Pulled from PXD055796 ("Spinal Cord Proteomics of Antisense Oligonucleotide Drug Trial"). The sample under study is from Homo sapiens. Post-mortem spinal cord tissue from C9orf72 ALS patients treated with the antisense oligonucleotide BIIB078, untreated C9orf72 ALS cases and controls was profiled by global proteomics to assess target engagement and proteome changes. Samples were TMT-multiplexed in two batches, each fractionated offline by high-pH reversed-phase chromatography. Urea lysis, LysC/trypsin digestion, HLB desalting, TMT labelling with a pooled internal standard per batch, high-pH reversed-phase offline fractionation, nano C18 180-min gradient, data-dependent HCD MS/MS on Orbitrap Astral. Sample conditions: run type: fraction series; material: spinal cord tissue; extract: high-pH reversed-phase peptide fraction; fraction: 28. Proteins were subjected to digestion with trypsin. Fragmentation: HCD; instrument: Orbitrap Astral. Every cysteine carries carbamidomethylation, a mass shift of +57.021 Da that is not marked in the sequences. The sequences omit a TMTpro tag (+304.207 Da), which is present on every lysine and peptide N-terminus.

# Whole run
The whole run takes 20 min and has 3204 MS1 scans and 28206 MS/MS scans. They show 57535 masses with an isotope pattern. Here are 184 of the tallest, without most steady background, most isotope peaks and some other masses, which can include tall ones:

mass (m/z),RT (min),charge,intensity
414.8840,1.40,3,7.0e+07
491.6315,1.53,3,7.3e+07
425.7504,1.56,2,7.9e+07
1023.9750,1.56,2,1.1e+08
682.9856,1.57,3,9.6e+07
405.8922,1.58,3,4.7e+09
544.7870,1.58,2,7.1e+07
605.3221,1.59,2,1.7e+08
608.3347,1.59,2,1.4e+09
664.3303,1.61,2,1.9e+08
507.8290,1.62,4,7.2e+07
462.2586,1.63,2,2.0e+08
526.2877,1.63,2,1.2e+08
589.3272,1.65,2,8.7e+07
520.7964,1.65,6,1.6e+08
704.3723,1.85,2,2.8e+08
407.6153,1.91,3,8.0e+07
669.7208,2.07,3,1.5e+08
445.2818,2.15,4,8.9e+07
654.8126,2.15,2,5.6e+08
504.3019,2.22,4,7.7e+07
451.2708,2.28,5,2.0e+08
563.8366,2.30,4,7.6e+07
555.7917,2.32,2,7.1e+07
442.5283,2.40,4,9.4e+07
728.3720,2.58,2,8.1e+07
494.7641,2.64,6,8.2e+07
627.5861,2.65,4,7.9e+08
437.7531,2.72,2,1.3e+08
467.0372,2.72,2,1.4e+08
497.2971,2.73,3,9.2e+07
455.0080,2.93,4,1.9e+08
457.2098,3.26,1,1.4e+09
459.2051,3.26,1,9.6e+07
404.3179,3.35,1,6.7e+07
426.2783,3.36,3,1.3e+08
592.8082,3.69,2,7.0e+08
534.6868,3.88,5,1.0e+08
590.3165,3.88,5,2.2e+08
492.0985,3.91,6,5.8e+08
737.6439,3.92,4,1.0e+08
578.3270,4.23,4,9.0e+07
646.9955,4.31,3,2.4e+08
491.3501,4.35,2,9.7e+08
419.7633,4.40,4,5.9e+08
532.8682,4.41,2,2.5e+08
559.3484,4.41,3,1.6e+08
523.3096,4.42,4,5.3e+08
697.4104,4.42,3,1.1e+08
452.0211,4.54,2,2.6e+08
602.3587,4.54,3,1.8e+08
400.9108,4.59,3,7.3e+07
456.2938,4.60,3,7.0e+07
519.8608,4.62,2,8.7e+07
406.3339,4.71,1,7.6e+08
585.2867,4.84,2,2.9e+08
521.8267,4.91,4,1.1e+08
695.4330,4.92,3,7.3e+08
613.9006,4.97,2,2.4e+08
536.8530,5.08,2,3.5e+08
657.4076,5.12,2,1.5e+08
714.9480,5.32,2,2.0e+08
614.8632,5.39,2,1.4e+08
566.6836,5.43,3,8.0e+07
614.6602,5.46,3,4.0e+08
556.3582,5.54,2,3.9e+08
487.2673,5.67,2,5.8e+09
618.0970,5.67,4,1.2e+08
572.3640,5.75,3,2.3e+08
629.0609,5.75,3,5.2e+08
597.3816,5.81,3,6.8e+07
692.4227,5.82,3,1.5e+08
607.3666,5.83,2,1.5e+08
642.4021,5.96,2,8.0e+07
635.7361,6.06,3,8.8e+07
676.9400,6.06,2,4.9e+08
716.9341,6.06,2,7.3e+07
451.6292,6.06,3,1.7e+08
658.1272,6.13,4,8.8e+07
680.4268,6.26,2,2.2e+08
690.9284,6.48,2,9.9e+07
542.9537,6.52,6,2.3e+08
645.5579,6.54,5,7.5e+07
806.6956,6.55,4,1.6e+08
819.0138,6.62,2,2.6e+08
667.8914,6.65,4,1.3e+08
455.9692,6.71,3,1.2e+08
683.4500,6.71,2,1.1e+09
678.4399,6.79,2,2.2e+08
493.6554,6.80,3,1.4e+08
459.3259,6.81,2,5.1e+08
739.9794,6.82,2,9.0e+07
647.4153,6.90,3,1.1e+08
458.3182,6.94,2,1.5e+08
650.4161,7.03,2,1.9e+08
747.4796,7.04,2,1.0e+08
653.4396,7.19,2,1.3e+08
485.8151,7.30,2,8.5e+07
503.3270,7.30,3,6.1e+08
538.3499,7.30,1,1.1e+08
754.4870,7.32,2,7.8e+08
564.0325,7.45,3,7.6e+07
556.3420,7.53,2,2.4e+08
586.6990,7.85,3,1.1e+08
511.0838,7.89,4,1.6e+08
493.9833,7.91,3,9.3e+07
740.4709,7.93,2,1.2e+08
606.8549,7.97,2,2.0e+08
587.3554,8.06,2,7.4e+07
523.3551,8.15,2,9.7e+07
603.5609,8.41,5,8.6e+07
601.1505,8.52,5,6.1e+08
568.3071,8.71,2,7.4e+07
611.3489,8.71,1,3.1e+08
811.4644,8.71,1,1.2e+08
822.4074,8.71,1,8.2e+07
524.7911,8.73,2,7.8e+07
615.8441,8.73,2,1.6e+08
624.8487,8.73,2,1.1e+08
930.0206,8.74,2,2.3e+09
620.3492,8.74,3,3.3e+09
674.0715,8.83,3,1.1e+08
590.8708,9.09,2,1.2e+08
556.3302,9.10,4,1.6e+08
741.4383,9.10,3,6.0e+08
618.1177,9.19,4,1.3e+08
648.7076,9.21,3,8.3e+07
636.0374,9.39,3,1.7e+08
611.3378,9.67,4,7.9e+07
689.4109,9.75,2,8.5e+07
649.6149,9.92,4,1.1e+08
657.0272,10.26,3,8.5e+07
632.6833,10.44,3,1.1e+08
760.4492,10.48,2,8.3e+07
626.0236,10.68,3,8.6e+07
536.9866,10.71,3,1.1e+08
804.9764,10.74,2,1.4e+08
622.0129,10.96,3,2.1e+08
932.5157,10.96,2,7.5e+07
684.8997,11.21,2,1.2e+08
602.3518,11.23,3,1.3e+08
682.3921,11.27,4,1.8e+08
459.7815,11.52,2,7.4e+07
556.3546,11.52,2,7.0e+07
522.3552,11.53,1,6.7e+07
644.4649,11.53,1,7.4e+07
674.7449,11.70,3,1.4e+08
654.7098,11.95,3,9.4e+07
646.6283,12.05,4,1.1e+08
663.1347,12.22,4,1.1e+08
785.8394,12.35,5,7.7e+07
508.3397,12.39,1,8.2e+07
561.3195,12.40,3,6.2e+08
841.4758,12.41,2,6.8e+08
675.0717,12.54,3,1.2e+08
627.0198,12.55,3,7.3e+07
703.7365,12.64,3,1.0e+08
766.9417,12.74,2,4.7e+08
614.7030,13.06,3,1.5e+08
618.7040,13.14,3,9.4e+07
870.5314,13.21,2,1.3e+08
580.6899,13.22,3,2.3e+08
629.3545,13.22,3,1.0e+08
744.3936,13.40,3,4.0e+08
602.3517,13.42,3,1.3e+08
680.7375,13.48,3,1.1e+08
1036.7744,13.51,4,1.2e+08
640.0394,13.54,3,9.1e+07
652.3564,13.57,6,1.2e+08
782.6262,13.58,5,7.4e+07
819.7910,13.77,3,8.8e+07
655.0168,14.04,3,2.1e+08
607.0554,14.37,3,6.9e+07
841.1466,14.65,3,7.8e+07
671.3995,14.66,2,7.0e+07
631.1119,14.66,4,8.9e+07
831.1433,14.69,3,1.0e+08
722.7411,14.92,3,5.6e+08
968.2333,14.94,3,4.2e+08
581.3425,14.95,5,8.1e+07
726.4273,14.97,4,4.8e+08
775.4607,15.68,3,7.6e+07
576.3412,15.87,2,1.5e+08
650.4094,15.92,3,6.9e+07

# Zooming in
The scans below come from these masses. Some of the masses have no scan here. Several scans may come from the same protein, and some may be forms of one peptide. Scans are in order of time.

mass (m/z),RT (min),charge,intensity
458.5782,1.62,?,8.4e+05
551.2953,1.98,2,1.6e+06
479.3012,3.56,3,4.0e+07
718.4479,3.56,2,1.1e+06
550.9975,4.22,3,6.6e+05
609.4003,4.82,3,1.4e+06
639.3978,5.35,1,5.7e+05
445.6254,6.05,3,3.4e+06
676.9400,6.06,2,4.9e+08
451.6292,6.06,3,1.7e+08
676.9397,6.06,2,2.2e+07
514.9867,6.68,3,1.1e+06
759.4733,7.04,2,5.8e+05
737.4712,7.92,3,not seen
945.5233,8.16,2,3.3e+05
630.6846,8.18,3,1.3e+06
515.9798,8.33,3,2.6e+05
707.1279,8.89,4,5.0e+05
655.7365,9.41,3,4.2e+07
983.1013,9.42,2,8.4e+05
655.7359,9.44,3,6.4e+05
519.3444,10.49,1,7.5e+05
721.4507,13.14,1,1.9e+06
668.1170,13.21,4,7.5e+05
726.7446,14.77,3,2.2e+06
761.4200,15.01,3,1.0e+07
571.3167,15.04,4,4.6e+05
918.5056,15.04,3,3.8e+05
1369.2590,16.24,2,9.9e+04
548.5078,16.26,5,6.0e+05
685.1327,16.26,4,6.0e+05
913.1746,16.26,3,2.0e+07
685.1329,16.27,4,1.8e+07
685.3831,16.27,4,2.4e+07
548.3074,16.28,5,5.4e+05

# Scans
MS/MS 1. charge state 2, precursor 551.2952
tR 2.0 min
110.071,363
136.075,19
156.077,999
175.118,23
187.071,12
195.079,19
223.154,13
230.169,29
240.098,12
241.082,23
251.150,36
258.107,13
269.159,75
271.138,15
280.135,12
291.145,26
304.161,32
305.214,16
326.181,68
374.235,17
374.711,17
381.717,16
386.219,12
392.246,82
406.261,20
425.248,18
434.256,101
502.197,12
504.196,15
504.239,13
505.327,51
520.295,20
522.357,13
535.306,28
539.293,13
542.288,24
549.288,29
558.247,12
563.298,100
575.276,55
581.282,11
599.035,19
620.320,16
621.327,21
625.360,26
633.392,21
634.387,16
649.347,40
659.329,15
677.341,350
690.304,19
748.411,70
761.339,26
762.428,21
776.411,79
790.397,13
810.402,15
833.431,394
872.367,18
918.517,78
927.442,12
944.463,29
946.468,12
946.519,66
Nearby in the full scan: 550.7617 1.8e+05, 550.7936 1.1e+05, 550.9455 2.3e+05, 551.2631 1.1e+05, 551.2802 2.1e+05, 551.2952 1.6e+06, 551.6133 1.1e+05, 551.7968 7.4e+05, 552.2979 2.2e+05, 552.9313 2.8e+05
Call: EENVGLH
Confidence in the match: high, 98%
Protein: Tropomyosin alpha-4 chain (TPM4, P67936) (or a close relative)
Labelled peaks:
156.077	y1
269.159	y2
326.181	y3
425.248	y4
539.293	y5
434.256	b1
563.298	b2
677.341	b3
776.411	b4
833.431	b5
946.519	b6
251.150	y2-H2O
659.329	b3-H2O
406.261	a1
535.306	a2
649.347	a3
748.411	a4
918.517	a6
542.288	precursor-H2O(2+)
271.138	internal-NVG
110.071	imm(H)
305.214	cleaved tag

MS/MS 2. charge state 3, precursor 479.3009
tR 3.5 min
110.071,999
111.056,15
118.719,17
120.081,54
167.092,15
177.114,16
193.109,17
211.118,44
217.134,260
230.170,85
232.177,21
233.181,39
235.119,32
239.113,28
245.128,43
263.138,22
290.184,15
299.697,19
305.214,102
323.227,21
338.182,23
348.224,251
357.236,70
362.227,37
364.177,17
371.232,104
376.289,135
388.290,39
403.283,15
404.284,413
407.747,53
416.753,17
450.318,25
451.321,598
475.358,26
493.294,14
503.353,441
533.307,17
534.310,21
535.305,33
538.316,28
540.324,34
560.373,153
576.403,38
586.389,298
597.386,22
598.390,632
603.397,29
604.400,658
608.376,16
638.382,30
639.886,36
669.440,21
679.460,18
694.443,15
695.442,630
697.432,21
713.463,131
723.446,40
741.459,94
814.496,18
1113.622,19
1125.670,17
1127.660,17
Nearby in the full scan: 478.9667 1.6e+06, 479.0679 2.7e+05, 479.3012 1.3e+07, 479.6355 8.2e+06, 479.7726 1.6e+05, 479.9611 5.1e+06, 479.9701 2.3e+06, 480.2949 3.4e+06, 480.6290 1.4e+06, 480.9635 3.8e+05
Call: VVTHPFK
Confidence in the match: high, 99%
Protein: NADPH oxidase 2 (CYBB, P04839)
Labelled peaks:
451.321	y1
598.390	y2
299.697	y2(2+)
695.442	y3
348.224	y3(2+)
416.753	y4(2+)
404.284	b1
503.353	b2
604.400	b3
741.459	b4
371.232	b4(2+)
493.294	b6(2+)
814.496	y4-H2O
586.389	b3-H2O
723.446	b4-H2O
362.227	b4-H2O(2+)
376.289	a1
475.358	a2
576.403	a3
713.463	a4
211.118	internal-TH-CO
217.134	internal-PF-CO
235.119	internal-HP
239.113	internal-TH
245.128	internal-PF
338.182	internal-VTH
110.071	imm(H)
120.081	imm(F)
305.214	cleaved tag

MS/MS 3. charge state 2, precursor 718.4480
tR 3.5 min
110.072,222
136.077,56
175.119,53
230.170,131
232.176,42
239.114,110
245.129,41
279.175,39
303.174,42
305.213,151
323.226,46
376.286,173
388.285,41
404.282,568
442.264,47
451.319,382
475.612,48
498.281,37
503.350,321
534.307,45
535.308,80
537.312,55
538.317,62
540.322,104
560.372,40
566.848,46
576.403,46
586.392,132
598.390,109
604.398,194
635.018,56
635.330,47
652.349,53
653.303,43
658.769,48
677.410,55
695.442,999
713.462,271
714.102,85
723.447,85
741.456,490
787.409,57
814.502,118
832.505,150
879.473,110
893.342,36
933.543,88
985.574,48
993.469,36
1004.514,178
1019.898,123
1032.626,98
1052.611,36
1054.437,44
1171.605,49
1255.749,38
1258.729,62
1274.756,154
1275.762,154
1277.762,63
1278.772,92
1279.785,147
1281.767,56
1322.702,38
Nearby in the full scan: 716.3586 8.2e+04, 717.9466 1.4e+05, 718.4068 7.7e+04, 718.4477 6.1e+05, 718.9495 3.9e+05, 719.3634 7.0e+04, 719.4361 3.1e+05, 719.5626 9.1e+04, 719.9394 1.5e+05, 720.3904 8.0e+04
The same neutral mass as scan 2, at another charge and at about the same time. Recurring here: that scan's b1, b2, b3, b4, y1, y2 and y3.
Call: VVTHPFK
Confidence in the match: high, 99%
Protein: NADPH oxidase 2 (CYBB, P04839)
Labelled peaks:
451.319	y1
598.390	y2
695.442	y3
832.505	y4
933.543	y5
1032.626	y6
404.282	b1
503.350	b2
604.398	b3
741.456	b4
985.574	b6
586.392	b3-H2O
723.447	b4-H2O
376.286	a1
576.403	a3
713.462	a4
239.114	internal-TH
245.129	internal-PF
110.072	imm(H)
305.213	cleaved tag

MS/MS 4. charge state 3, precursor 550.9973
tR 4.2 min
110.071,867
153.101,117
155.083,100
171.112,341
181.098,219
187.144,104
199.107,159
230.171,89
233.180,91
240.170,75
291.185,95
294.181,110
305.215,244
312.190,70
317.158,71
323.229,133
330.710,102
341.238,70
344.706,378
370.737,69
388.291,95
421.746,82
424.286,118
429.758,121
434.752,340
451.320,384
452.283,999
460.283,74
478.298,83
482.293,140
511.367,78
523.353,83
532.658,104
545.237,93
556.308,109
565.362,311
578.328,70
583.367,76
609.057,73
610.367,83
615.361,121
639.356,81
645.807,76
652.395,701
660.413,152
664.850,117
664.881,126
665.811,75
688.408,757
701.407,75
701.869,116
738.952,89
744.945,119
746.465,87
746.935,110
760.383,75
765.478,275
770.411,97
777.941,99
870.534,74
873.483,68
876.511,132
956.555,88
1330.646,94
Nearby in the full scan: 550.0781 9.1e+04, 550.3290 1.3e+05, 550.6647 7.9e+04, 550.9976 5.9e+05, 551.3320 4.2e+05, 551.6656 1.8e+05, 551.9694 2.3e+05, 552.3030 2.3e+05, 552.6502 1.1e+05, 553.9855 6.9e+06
Call: FVHPTLSNK
Confidence in the match: high, 99%
Protein: Receptor expression-enhancing protein 2 (REEP2, Q9BRK0)
Labelled peaks:
451.320	y1
565.362	y2
652.395	y3
765.478	y4
482.293	y6(2+)
452.283	b1
688.408	b3
344.706	b3(2+)
434.752	b5-H2O(2+)
424.286	a1
523.353	a2
660.413	a3
171.112	internal-PT-CO
181.098	internal-PT-H2O
199.107	internal-PT
294.181	internal-PTL-H2O
312.190	internal-PTL
110.071	imm(H)
305.215	cleaved tag

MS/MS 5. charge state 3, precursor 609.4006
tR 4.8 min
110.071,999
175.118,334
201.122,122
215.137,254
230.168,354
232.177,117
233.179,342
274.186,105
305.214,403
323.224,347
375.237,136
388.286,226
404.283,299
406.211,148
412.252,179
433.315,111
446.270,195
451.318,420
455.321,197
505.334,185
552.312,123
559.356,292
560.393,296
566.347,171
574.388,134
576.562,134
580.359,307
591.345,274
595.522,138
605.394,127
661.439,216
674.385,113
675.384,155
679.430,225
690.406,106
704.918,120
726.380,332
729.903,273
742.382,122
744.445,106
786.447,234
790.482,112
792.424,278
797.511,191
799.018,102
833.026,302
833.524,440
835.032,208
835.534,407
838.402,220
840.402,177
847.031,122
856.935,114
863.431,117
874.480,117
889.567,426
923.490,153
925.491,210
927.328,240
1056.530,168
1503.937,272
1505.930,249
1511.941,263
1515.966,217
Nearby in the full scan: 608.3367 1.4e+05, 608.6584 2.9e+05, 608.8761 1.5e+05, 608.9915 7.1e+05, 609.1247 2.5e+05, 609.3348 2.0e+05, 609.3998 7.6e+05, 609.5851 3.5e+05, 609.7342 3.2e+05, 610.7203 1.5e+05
Call: VTKPIVEK
Confidence in the match: high, 99%
Protein: Sodium channel protein type 1 subunit alpha (SCN1A, P35498)
Labelled peaks:
451.318	y1
580.359	y2
679.430	y3
889.567	y5
661.439	y6(2+)
404.283	b1
505.334	b2
574.388	b5(2+)
305.214	cleaved tag

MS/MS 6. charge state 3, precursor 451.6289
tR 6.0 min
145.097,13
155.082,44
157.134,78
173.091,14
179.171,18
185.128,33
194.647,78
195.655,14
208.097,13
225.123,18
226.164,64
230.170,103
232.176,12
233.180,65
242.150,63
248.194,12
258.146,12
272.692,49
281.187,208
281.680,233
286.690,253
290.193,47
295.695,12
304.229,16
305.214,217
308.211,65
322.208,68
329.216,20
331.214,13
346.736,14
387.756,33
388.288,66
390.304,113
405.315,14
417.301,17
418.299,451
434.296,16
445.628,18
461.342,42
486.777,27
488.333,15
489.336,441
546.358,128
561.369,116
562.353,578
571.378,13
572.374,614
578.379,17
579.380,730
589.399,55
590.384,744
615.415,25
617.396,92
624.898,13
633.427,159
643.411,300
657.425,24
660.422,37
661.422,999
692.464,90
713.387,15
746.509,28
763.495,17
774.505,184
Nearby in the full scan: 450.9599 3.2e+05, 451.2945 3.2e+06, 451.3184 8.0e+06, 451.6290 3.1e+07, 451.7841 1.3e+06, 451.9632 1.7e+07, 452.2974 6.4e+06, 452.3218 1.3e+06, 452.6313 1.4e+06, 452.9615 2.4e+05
Call: LATALQK
Confidence in the match: high, 99%
Protein: Tropomyosin alpha-4 chain (TPM4, P67936) (or a close relative)
Labelled peaks:
226.164	y1(2+)
579.380	y2
290.193	y2(2+)
692.464	y3
346.736	y3(2+)
763.495	y4
418.299	b1
489.336	b2
590.384	b3
661.422	b4
774.505	b5
434.296	y1-NH3
561.369	y2-H2O
562.353	y2-NH3
281.680	y2-NH3(2+)
572.374	b3-H2O
643.411	b4-H2O
390.304	a1
461.342	a2
633.427	a4
746.509	a5
445.628	precursor-H2O(3+)
145.097	internal-AT-CO
155.082	internal-AT-H2O
157.134	internal-AL-CO
173.091	internal-AT
185.128	internal-AL
242.150	internal-LQ
305.214	cleaved tag

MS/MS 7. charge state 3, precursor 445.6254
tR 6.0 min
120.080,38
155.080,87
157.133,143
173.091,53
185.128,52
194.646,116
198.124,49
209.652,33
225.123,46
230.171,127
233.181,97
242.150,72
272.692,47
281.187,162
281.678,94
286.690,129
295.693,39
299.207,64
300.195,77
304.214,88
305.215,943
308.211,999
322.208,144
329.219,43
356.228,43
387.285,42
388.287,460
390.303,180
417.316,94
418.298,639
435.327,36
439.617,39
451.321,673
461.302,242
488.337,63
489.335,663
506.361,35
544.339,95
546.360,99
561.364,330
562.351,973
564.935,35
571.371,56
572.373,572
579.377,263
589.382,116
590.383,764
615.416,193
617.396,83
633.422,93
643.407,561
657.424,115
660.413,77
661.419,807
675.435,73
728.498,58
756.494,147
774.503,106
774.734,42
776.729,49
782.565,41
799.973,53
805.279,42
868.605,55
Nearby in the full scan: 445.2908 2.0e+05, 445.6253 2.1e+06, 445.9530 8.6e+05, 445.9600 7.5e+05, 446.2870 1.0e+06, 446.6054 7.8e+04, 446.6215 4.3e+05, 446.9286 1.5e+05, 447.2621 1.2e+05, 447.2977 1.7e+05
Call: no peptide assigned

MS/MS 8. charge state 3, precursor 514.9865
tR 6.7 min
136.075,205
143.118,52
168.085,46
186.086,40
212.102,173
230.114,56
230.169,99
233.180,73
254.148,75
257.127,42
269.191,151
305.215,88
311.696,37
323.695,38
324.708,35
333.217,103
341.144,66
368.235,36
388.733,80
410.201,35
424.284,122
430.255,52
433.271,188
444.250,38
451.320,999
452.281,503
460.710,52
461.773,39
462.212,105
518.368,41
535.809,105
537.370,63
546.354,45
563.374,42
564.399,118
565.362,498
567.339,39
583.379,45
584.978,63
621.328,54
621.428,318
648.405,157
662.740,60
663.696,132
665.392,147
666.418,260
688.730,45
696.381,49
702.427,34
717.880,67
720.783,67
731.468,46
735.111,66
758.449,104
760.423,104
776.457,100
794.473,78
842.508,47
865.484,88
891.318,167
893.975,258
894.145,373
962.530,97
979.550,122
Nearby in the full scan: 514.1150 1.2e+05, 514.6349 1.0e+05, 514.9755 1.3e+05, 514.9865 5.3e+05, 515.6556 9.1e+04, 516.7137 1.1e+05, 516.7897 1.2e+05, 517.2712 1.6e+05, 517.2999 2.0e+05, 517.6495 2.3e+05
Call: FITQQGIK
Confidence in the match: high, 99%
Protein: AP-2 complex subunit mu (AP2M1, Q96CW1)
Labelled peaks:
451.320	y1
564.399	y2
621.428	y3
452.281	b1
565.362	b2
666.418	b3
794.473	b4
979.550	b6
731.468	y4-H2O
648.405	b3-H2O
776.457	b4-H2O
962.530	b6-NH3
424.284	a1
537.370	a2
186.086	internal-QG
212.102	internal-TQ-H2O
230.114	internal-TQ
305.215	cleaved tag

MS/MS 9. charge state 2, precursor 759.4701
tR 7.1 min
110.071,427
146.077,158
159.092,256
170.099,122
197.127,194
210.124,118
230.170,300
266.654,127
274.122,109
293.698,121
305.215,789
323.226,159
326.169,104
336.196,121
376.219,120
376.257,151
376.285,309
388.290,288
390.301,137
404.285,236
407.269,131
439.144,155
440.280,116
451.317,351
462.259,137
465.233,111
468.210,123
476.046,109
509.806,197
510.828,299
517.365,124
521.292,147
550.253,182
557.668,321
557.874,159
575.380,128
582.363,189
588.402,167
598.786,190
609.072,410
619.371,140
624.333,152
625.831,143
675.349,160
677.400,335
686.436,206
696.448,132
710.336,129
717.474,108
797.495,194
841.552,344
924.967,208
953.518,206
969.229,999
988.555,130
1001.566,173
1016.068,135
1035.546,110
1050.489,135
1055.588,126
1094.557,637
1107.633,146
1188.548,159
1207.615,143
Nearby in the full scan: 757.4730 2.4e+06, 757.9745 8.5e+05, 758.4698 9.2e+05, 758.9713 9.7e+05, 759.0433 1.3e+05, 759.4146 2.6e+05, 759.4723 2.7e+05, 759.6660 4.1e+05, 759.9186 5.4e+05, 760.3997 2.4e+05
Call: none found

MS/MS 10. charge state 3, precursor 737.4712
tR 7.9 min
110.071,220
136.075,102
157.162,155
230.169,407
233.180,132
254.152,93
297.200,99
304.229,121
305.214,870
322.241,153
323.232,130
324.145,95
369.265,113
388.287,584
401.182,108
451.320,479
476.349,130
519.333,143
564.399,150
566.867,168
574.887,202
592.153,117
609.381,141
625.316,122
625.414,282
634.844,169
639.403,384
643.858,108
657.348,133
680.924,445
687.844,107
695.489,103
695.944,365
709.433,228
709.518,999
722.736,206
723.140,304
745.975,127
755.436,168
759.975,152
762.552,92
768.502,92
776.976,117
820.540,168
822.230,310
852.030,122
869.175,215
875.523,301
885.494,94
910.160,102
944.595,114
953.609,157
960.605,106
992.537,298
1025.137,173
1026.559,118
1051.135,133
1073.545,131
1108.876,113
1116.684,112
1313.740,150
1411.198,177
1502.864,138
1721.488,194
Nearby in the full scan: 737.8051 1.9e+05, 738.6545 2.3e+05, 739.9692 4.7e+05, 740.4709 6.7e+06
Call: KIQGLELQQIK
Confidence in the match: high, 99%
Protein: PX domain-containing protein kinase-like protein (PXK, Q7Z7A4)
Labelled peaks:
451.320	y1
564.399	y2
369.265	b1(2+)
574.887	b5(2+)
639.403	b6(2+)
695.944	b7(2+)
759.975	b8(2+)
709.518	a1
305.214	cleaved tag

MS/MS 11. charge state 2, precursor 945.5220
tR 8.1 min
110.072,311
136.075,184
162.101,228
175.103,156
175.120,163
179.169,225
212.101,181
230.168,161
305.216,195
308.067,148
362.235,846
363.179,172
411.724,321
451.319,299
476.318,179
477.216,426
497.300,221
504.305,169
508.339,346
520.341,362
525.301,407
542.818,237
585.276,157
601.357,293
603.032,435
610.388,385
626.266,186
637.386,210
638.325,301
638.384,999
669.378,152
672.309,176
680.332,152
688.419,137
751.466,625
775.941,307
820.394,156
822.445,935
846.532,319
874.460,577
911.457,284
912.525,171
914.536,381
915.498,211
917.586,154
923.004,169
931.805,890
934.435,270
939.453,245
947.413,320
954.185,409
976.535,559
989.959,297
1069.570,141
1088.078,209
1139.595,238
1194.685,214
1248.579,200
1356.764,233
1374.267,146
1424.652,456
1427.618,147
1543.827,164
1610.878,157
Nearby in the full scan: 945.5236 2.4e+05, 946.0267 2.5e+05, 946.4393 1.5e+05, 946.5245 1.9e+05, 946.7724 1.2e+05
Call: GYLLYGPPGCGK
Confidence in the match: high, 99%
Protein: Mitochondrial chaperone BCS1 (BCS1L, Q9Y276)
Labelled peaks:
451.319	y1
508.339	y2
822.445	y5
976.535	y7
1139.595	y8
362.235	b1
525.301	b2
638.384	b3
751.466	b4
914.536	b5
497.300	a2
610.388	a3
136.075	imm(Y)
305.216	cleaved tag

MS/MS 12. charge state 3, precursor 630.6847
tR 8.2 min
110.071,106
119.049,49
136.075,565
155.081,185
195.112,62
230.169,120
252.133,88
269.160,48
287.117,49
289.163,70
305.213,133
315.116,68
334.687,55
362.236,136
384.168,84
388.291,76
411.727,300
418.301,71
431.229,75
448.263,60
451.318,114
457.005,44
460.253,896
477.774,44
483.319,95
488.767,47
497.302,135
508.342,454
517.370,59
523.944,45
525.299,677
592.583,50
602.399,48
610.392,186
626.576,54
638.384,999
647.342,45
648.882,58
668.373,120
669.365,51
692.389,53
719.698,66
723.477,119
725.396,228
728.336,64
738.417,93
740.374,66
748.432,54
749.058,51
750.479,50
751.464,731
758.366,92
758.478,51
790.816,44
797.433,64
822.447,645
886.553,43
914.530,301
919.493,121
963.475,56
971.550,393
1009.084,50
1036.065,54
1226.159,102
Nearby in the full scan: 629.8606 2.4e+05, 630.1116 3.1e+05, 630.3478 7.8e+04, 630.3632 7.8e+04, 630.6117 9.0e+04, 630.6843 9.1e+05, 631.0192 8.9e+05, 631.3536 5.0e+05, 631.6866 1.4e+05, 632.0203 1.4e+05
The same neutral mass as scan 11, in a different charge state and at about the same time. Recurring here: that scan's b1, b2, b3, b4, b5, y1, y2 and y5.
Call: GYLLYGPPGCGK
Confidence in the match: high, 99%
Protein: Mitochondrial chaperone BCS1 (BCS1L, Q9Y276)
Labelled peaks:
451.318	y1
508.342	y2
668.373	y3
334.687	y3(2+)
725.396	y4
822.447	y5
411.727	y5(2+)
919.493	y6
460.253	y6(2+)
488.767	y7(2+)
362.236	b1
525.299	b2
638.384	b3
751.464	b4
914.530	b5
971.550	b6
497.302	a2
610.392	a3
723.477	a4
155.081	internal-GP
195.112	internal-PP
252.133	internal-GPP
431.229	internal-LYGP
136.075	imm(Y)
305.213	cleaved tag

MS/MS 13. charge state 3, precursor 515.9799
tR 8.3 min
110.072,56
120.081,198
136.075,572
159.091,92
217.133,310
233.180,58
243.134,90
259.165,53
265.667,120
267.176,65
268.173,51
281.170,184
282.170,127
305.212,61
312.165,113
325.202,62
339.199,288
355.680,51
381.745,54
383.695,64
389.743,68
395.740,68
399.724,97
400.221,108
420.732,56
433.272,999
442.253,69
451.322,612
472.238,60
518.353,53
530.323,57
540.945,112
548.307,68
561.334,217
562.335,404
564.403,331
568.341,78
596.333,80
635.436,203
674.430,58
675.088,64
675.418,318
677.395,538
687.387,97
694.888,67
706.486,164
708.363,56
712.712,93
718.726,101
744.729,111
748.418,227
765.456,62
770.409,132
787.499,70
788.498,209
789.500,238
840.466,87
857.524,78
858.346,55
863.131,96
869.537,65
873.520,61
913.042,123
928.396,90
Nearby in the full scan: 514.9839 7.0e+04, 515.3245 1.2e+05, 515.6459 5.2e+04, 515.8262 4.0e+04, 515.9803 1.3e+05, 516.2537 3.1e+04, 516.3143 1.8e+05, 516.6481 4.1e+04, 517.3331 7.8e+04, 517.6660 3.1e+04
Call: QPFYAALK
Confidence in the match: high, 99%
Protein: Gamma-butyrobetaine dioxygenase (BBOX1, O75936)
Labelled peaks:
451.322	y1
564.403	y2
635.436	y3
706.486	y4
869.537	y5
433.272	b1
530.323	b2
677.395	b3
840.466	b4
120.081	imm(F)
136.075	imm(Y)
305.212	cleaved tag

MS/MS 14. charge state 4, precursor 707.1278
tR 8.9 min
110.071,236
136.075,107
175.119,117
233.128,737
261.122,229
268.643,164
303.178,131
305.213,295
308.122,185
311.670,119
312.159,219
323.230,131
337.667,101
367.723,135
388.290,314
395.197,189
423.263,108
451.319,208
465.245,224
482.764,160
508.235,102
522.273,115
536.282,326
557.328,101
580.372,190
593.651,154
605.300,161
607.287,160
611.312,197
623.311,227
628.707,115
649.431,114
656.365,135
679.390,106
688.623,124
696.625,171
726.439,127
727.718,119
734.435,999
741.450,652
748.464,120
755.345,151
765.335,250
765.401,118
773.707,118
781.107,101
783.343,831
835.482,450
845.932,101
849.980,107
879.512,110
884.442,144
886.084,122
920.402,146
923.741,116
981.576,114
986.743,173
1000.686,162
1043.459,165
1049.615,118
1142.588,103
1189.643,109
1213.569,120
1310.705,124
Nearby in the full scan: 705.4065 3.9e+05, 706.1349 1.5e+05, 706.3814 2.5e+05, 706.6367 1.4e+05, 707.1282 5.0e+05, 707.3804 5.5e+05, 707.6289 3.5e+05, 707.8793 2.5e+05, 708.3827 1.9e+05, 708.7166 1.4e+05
Call: CASCPYLGMPAFKPGEK
Confidence in the match: high, 99%
Protein: Anamorsin (CIAPIN1, Q6FI81)
Labelled peaks:
451.319	y1
734.435	y4
367.723	y4(2+)
741.450	y8(2+)
835.482	y10(2+)
557.328	y10(3+)
465.245	b1
536.282	b2
623.311	b3
783.343	b4
1043.459	b6
1213.569	b8
605.300	b3-H2O
765.335	b4-H2O
755.345	a4
233.128	internal-PY-CO
261.122	internal-PY
748.464	internal-PAFK
136.075	imm(Y)
305.213	cleaved tag

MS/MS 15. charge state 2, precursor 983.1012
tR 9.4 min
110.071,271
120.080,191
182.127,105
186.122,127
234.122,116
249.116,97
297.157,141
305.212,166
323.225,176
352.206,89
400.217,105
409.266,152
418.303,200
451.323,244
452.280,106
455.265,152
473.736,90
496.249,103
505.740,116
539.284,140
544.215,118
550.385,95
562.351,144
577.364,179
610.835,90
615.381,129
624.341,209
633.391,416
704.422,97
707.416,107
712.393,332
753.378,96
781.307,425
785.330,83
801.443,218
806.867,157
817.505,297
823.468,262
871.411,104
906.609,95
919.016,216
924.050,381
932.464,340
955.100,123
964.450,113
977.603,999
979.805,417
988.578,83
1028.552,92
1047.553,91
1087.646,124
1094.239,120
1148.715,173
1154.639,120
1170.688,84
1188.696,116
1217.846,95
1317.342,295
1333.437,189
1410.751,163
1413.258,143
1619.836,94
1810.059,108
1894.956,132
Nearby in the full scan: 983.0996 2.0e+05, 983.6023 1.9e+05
Call: LSQALGNVTVVQK
Confidence in the match: high, 99%
Protein: ATP-dependent (S)-NAD(P)H-hydrate dehydratase (NAXD, Q8IW45)
Labelled peaks:
451.323	y1
1148.715	y8
418.303	b1
633.391	b3
704.422	b4
817.505	b5
988.578	b7
1087.646	b8
1188.696	b9
562.351	y2-NH3
615.381	b3-H2O
1170.688	b9-H2O

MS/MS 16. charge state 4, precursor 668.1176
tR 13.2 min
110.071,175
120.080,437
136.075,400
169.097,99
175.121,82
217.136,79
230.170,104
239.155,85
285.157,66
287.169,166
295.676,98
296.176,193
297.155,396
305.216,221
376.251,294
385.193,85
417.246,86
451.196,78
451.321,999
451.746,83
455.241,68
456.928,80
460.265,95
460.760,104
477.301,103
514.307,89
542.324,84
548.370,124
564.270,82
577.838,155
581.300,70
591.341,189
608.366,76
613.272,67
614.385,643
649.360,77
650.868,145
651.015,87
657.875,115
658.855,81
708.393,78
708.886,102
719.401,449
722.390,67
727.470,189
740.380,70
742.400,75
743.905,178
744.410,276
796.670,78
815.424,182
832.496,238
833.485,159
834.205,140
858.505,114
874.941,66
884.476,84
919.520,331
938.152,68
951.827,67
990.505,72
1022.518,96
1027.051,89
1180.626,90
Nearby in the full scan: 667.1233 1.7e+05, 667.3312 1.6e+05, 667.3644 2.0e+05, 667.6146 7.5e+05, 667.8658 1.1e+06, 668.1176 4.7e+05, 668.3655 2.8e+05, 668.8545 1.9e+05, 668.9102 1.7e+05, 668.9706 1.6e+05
Call: ATNQISPAQVQGYFMLYK picked at isotope +2
Confidence in the match: high, 99%
Protein: Mitochondrial chaperone BCS1 (BCS1L, Q9Y276)
Labelled peaks:
451.321	y1
614.385	y2
727.470	y3
858.505	y4
376.251	b1
477.301	b2
591.341	b3
719.401	b4
832.496	b5
919.520	b6
169.097	internal-PA
285.157	internal-VQG
297.155	internal-PAQ
120.080	imm(F)
136.075	imm(Y)
305.216	cleaved tag

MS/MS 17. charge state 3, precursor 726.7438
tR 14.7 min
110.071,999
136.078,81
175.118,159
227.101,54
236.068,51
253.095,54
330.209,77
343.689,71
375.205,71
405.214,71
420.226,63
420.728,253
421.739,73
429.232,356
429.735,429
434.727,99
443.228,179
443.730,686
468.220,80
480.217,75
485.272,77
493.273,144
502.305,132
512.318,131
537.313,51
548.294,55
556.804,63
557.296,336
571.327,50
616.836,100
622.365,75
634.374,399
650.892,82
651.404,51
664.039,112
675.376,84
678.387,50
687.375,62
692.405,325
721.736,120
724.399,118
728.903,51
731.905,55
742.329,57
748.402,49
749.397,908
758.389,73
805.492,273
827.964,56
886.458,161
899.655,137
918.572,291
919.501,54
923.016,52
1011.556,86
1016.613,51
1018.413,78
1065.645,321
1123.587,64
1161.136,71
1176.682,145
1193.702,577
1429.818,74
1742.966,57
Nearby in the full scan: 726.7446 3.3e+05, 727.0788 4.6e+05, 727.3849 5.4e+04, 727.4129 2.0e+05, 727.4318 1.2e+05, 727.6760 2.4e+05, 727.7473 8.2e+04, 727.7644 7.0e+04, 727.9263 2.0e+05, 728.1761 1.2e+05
Call: LTDDHVQFLIYQILR
Confidence in the match: high, 99%
Protein: Mitogen-activated protein kinase 14 (MAPK14, Q16539)
Labelled peaks:
175.118	y1
692.405	y5
805.492	y6
918.572	y7
1065.645	y8
1193.702	y9
1429.818	y11
634.374	b3
749.397	b4
886.458	b5
443.730	b5(2+)
493.273	b6(2+)
557.296	b7(2+)
687.375	b9(2+)
512.318	y4-NH3
675.376	y5-NH3
1176.682	y9-NH3
434.727	b5-H2O(2+)
548.294	b7-H2O(2+)
253.095	internal-DH
375.205	internal-VQF
405.214	internal-IYQ
480.217	internal-DHVQ
502.305	internal-QFLI
110.071	imm(H)
136.078	imm(Y)

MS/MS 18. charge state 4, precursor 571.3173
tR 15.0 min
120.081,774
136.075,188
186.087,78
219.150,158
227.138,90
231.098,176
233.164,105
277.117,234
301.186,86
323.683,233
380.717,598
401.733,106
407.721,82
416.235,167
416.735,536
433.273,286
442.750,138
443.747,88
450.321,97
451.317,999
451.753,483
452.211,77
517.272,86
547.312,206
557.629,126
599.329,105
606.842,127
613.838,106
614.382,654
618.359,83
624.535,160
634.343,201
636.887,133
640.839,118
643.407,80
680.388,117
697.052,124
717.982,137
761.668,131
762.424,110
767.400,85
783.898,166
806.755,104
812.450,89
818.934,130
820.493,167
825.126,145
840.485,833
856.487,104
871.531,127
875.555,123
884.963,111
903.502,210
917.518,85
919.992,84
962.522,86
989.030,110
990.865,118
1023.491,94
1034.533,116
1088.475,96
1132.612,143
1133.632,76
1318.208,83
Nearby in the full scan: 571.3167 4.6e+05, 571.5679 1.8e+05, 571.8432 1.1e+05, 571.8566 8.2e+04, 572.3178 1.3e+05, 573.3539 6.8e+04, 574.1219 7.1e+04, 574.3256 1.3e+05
Call: QNVNAAMVFEFLYK
Confidence in the match: fairly high, 90%
Protein: AP-2 complex subunit mu (AP2M1, Q96CW1)
Labelled peaks:
451.317	y1
614.382	y2
818.934	y11(2+)
433.273	b1
547.312	b2
1132.612	b8
1133.632	y6-NH3
120.081	imm(F)
136.075	imm(Y)

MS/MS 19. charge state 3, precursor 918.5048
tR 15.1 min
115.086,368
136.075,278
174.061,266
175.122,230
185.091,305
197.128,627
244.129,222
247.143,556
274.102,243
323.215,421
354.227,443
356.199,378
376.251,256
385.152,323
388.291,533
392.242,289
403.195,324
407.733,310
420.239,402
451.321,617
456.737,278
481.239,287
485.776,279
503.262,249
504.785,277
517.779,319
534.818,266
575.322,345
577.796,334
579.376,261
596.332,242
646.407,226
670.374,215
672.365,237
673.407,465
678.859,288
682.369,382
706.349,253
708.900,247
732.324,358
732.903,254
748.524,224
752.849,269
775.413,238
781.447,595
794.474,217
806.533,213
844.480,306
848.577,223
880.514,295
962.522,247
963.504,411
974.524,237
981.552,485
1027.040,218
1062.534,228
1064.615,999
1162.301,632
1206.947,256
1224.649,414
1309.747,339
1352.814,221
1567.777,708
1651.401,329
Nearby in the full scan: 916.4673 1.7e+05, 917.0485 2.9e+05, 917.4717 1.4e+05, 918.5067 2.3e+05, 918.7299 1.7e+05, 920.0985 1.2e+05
Call: DVYVVTDQIPVFVTM[+15.9949]FQK
Confidence in the match: high, 99%
Protein: Transmembrane glycoprotein NMB (GPNMB, Q14956)
Labelled peaks:
451.321	y1
579.376	y2
974.524	y5
708.900	y9(2+)
420.239	b1
682.369	b3
781.447	b4
880.514	b5
981.552	b6
1224.649	b8
392.242	a1
136.075	imm(Y)

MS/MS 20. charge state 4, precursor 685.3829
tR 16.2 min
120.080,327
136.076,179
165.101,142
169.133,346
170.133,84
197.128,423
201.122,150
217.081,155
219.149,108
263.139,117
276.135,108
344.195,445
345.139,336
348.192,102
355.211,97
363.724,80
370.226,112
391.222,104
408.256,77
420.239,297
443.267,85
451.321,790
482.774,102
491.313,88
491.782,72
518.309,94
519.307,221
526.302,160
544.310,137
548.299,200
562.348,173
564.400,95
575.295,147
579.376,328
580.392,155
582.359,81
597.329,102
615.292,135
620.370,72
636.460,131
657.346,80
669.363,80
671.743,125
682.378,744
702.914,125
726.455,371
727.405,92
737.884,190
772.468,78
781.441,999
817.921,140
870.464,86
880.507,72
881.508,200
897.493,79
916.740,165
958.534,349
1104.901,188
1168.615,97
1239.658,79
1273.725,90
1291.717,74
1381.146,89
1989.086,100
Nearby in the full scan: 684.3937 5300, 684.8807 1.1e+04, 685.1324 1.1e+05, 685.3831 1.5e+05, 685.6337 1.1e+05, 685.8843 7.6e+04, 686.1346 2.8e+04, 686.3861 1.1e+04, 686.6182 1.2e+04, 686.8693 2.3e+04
Call: DVYVVTDQIPVFVTMFQK picked at isotope +1
Confidence in the match: high, 99%
Protein: Transmembrane glycoprotein NMB (GPNMB, Q14956)
Labelled peaks:
451.321	y1
579.376	y2
726.455	y3
363.724	y3(2+)
958.534	y5
420.239	b1
519.307	b2
682.378	b3
781.441	b4
880.507	b5
562.348	y2-NH3
355.211	y3-NH3(2+)
870.464	y12-NH3(2+)
491.313	a2
169.133	internal-PV-CO
197.128	internal-PV
201.122	internal-VT
217.081	internal-TD
263.139	internal-VY
276.135	internal-FQ
344.195	internal-PVF
345.139	internal-TDQ
348.192	internal-FVT
443.267	internal-PVFV
544.310	internal-PVFVT
120.080	imm(F)
136.076	imm(Y)
881.508	b5 13C

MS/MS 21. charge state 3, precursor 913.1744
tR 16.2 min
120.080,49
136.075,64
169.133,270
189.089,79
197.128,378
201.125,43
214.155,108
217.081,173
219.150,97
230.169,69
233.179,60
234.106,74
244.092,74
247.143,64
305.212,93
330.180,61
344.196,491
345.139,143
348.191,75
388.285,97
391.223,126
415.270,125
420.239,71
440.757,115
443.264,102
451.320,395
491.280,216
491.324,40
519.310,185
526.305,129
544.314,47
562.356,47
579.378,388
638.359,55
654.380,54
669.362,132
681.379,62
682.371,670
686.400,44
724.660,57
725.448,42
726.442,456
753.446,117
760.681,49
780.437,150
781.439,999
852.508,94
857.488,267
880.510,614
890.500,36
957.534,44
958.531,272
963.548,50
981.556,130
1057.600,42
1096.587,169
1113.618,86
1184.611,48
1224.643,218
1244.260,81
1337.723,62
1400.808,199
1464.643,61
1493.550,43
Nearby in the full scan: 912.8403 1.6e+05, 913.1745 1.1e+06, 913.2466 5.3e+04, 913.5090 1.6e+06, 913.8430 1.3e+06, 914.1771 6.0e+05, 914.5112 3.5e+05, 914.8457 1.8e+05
Compared with scan 19, the neutral mass is about 15.99 Da lighter. Recurring here: scan 19's b1, b3, b4, b5, b6, b8, y1 and y2. Moved by the same mass: that scan's y5 to 958.531.
Call: DVYVVTDQIPVFVTMFQK
Confidence in the match: high, 99%
Protein: Transmembrane glycoprotein NMB (GPNMB, Q14956)
Labelled peaks:
451.320	y1
579.378	y2
726.442	y3
857.488	y4
958.531	y5
1057.600	y6
1400.808	y9
420.239	b1
519.310	b2
682.371	b3
781.439	b4
880.510	b5
981.556	b6
1096.587	b7
1224.643	b8
1337.723	b9
562.356	y2-NH3
963.548	b6-H2O
654.380	a3
753.446	a4
169.133	internal-PV-CO
189.089	internal-TD-CO
197.128	internal-PV
217.081	internal-TD
219.150	internal-VF-CO
244.092	internal-DQ
247.143	internal-VF
330.180	internal-FVT-H2O
344.196	internal-PVF
345.139	internal-TDQ
348.191	internal-FVT
443.264	internal-PVFV
544.314	internal-PVFVT
120.080	imm(F)
136.075	imm(Y)
305.212	cleaved tag

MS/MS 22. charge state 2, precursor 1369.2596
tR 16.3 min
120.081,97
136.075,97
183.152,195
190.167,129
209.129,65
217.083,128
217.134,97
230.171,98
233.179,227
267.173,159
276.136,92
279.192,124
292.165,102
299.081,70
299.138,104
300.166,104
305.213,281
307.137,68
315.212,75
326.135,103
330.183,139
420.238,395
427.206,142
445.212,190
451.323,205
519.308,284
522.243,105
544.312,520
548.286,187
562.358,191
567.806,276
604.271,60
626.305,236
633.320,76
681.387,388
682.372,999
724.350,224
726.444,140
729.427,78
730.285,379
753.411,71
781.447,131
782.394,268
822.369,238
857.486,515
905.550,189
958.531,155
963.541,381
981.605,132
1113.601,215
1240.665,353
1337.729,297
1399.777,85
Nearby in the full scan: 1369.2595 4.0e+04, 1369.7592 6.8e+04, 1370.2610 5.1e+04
The same neutral mass as scan 21, at another charge and at about the same time. Recurring here: that scan's b2, b3, b4, b9, y1, y3, y4 and y5.
Call: DVYVVTDQIPVFVTMFQK
Confidence in the match: high, 99%
Protein: Transmembrane glycoprotein NMB (GPNMB, Q14956)
Labelled peaks:
451.323	y1
726.444	y3
857.486	y4
958.531	y5
420.238	b1
519.308	b2
682.372	b3
781.447	b4
1337.729	b9
562.358	y2-NH3
963.541	b6-H2O
544.312	internal-PVFVT
120.081	imm(F)
136.075	imm(Y)
305.213	cleaved tag

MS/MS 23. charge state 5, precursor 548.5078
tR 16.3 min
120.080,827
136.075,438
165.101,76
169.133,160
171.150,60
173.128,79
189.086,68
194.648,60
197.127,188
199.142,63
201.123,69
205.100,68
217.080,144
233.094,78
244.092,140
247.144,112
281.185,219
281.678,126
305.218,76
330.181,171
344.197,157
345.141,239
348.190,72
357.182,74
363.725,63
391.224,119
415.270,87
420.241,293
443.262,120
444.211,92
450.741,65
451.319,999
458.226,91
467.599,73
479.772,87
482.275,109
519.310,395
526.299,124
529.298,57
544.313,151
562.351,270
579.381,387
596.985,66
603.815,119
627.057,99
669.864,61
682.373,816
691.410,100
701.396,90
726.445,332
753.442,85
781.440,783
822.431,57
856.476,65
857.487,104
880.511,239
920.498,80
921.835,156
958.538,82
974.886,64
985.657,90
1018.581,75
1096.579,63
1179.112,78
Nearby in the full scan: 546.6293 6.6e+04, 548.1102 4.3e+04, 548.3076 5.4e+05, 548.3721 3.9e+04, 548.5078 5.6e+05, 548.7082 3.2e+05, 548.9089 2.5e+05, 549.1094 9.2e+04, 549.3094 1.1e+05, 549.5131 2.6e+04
Call: DVYVVTDQIPVFVTMFQK picked at isotope +1
Confidence in the match: high, 99%
Protein: Transmembrane glycoprotein NMB (GPNMB, Q14956)
Labelled peaks:
451.319	y1
579.381	y2
726.445	y3
363.725	y3(2+)
857.487	y4
958.538	y5
479.772	y5(2+)
420.241	b1
519.310	b2
682.373	b3
781.440	b4
880.511	b5
1096.579	b7
562.351	y2-NH3
281.678	y2-NH3(2+)
920.498	y13-H2O(2+)
753.442	a4
169.133	internal-PV-CO
171.150	internal-VV-CO
173.128	internal-VT-CO
189.086	internal-TD-CO
197.127	internal-PV
199.142	internal-VV
201.123	internal-VT
205.100	internal-TM-CO
217.080	internal-TD
233.094	internal-TM
244.092	internal-DQ
247.144	internal-VF
330.181	internal-FVT-H2O
344.197	internal-PVF
345.141	internal-TDQ
348.190	internal-FVT
443.262	internal-PVFV
444.211	internal-VTDQ
458.226	internal-TDQI
544.313	internal-PVFVT
120.080	imm(F)
136.075	imm(Y)

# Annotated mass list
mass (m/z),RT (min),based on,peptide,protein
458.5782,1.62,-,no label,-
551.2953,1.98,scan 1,EENVGLH,TPM4 (or a close relative)
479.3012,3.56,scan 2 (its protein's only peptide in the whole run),VVTHPFK,CYBB (rests on one peptide)
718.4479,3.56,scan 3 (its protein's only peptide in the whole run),VVTHPFK,CYBB (rests on one peptide)
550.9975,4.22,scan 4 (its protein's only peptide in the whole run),FVHPTLSNK,REEP2 (rests on one peptide)
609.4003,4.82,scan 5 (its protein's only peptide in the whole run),VTKPIVEK,SCN1A (rests on one peptide)
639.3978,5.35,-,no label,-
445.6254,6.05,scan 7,no label,-
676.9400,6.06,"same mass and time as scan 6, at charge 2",LATALQK,TPM4 (or a close relative)
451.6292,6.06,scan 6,LATALQK,TPM4 (or a close relative)
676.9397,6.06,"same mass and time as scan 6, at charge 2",LATALQK,TPM4 (or a close relative)
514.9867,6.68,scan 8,FITQQGIK,AP2M1
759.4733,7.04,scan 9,no label,-
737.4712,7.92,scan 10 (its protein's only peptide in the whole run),KIQGLELQQIK,PXK (rests on one peptide)
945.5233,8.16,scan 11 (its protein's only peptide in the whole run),GYLLYGPPGCGK,BCS1L (rests on one peptide)
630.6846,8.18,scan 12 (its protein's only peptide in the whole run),GYLLYGPPGCGK,BCS1L (rests on one peptide)
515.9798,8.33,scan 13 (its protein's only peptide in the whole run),QPFYAALK,BBOX1 (rests on one peptide)
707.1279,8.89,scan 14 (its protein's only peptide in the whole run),CASCPYLGMPAFKPGEK,CIAPIN1 (rests on one peptide)
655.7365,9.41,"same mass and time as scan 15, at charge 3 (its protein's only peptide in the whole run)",LSQALGNVTVVQK,NAXD (rests on one peptide)
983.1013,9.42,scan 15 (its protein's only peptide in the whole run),LSQALGNVTVVQK,NAXD (rests on one peptide)
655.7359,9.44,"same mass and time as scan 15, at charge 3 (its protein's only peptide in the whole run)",LSQALGNVTVVQK,NAXD (rests on one peptide)
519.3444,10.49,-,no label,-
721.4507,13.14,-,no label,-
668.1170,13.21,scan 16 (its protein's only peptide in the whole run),ATNQISPAQVQGYFMLYK picked at isotope +2,BCS1L (rests on one peptide)
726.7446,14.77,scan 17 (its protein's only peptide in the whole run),LTDDHVQFLIYQILR,MAPK14 (rests on one peptide)
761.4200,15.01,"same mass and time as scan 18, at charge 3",QNVNAAMVFEFLYK,AP2M1
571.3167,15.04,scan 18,QNVNAAMVFEFLYK,AP2M1
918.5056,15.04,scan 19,DVYVVTDQIPVFVTM[+15.9949]FQK,GPNMB
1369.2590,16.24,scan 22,DVYVVTDQIPVFVTMFQK,GPNMB
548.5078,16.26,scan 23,DVYVVTDQIPVFVTMFQK picked at isotope +1,GPNMB
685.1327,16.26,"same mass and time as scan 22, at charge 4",DVYVVTDQIPVFVTMFQK,GPNMB
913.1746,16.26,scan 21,DVYVVTDQIPVFVTMFQK,GPNMB
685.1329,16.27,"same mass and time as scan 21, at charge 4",DVYVVTDQIPVFVTMFQK,GPNMB
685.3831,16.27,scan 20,DVYVVTDQIPVFVTMFQK picked at isotope +1,GPNMB
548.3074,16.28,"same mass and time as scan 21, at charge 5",DVYVVTDQIPVFVTMFQK,GPNMB

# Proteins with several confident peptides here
- Scans 1 and 6: 2 peptides of Tropomyosin alpha-4 chain (TPM4, P67936). These scans cover residues 70-76 and 229-235 of its 248 residues. Each could also come from a close relative.
- Scans 8 and 18: 2 peptides of AP-2 complex subunit mu (AP2M1, Q96CW1). These scans cover residues 71-84 and 132-139 of its 435 residues.
- Scans 11, 12 and 16: 2 peptides of Mitochondrial chaperone BCS1 (BCS1L, Q9Y276). These scans cover residues 225-236 and 387-404 of its 419 residues.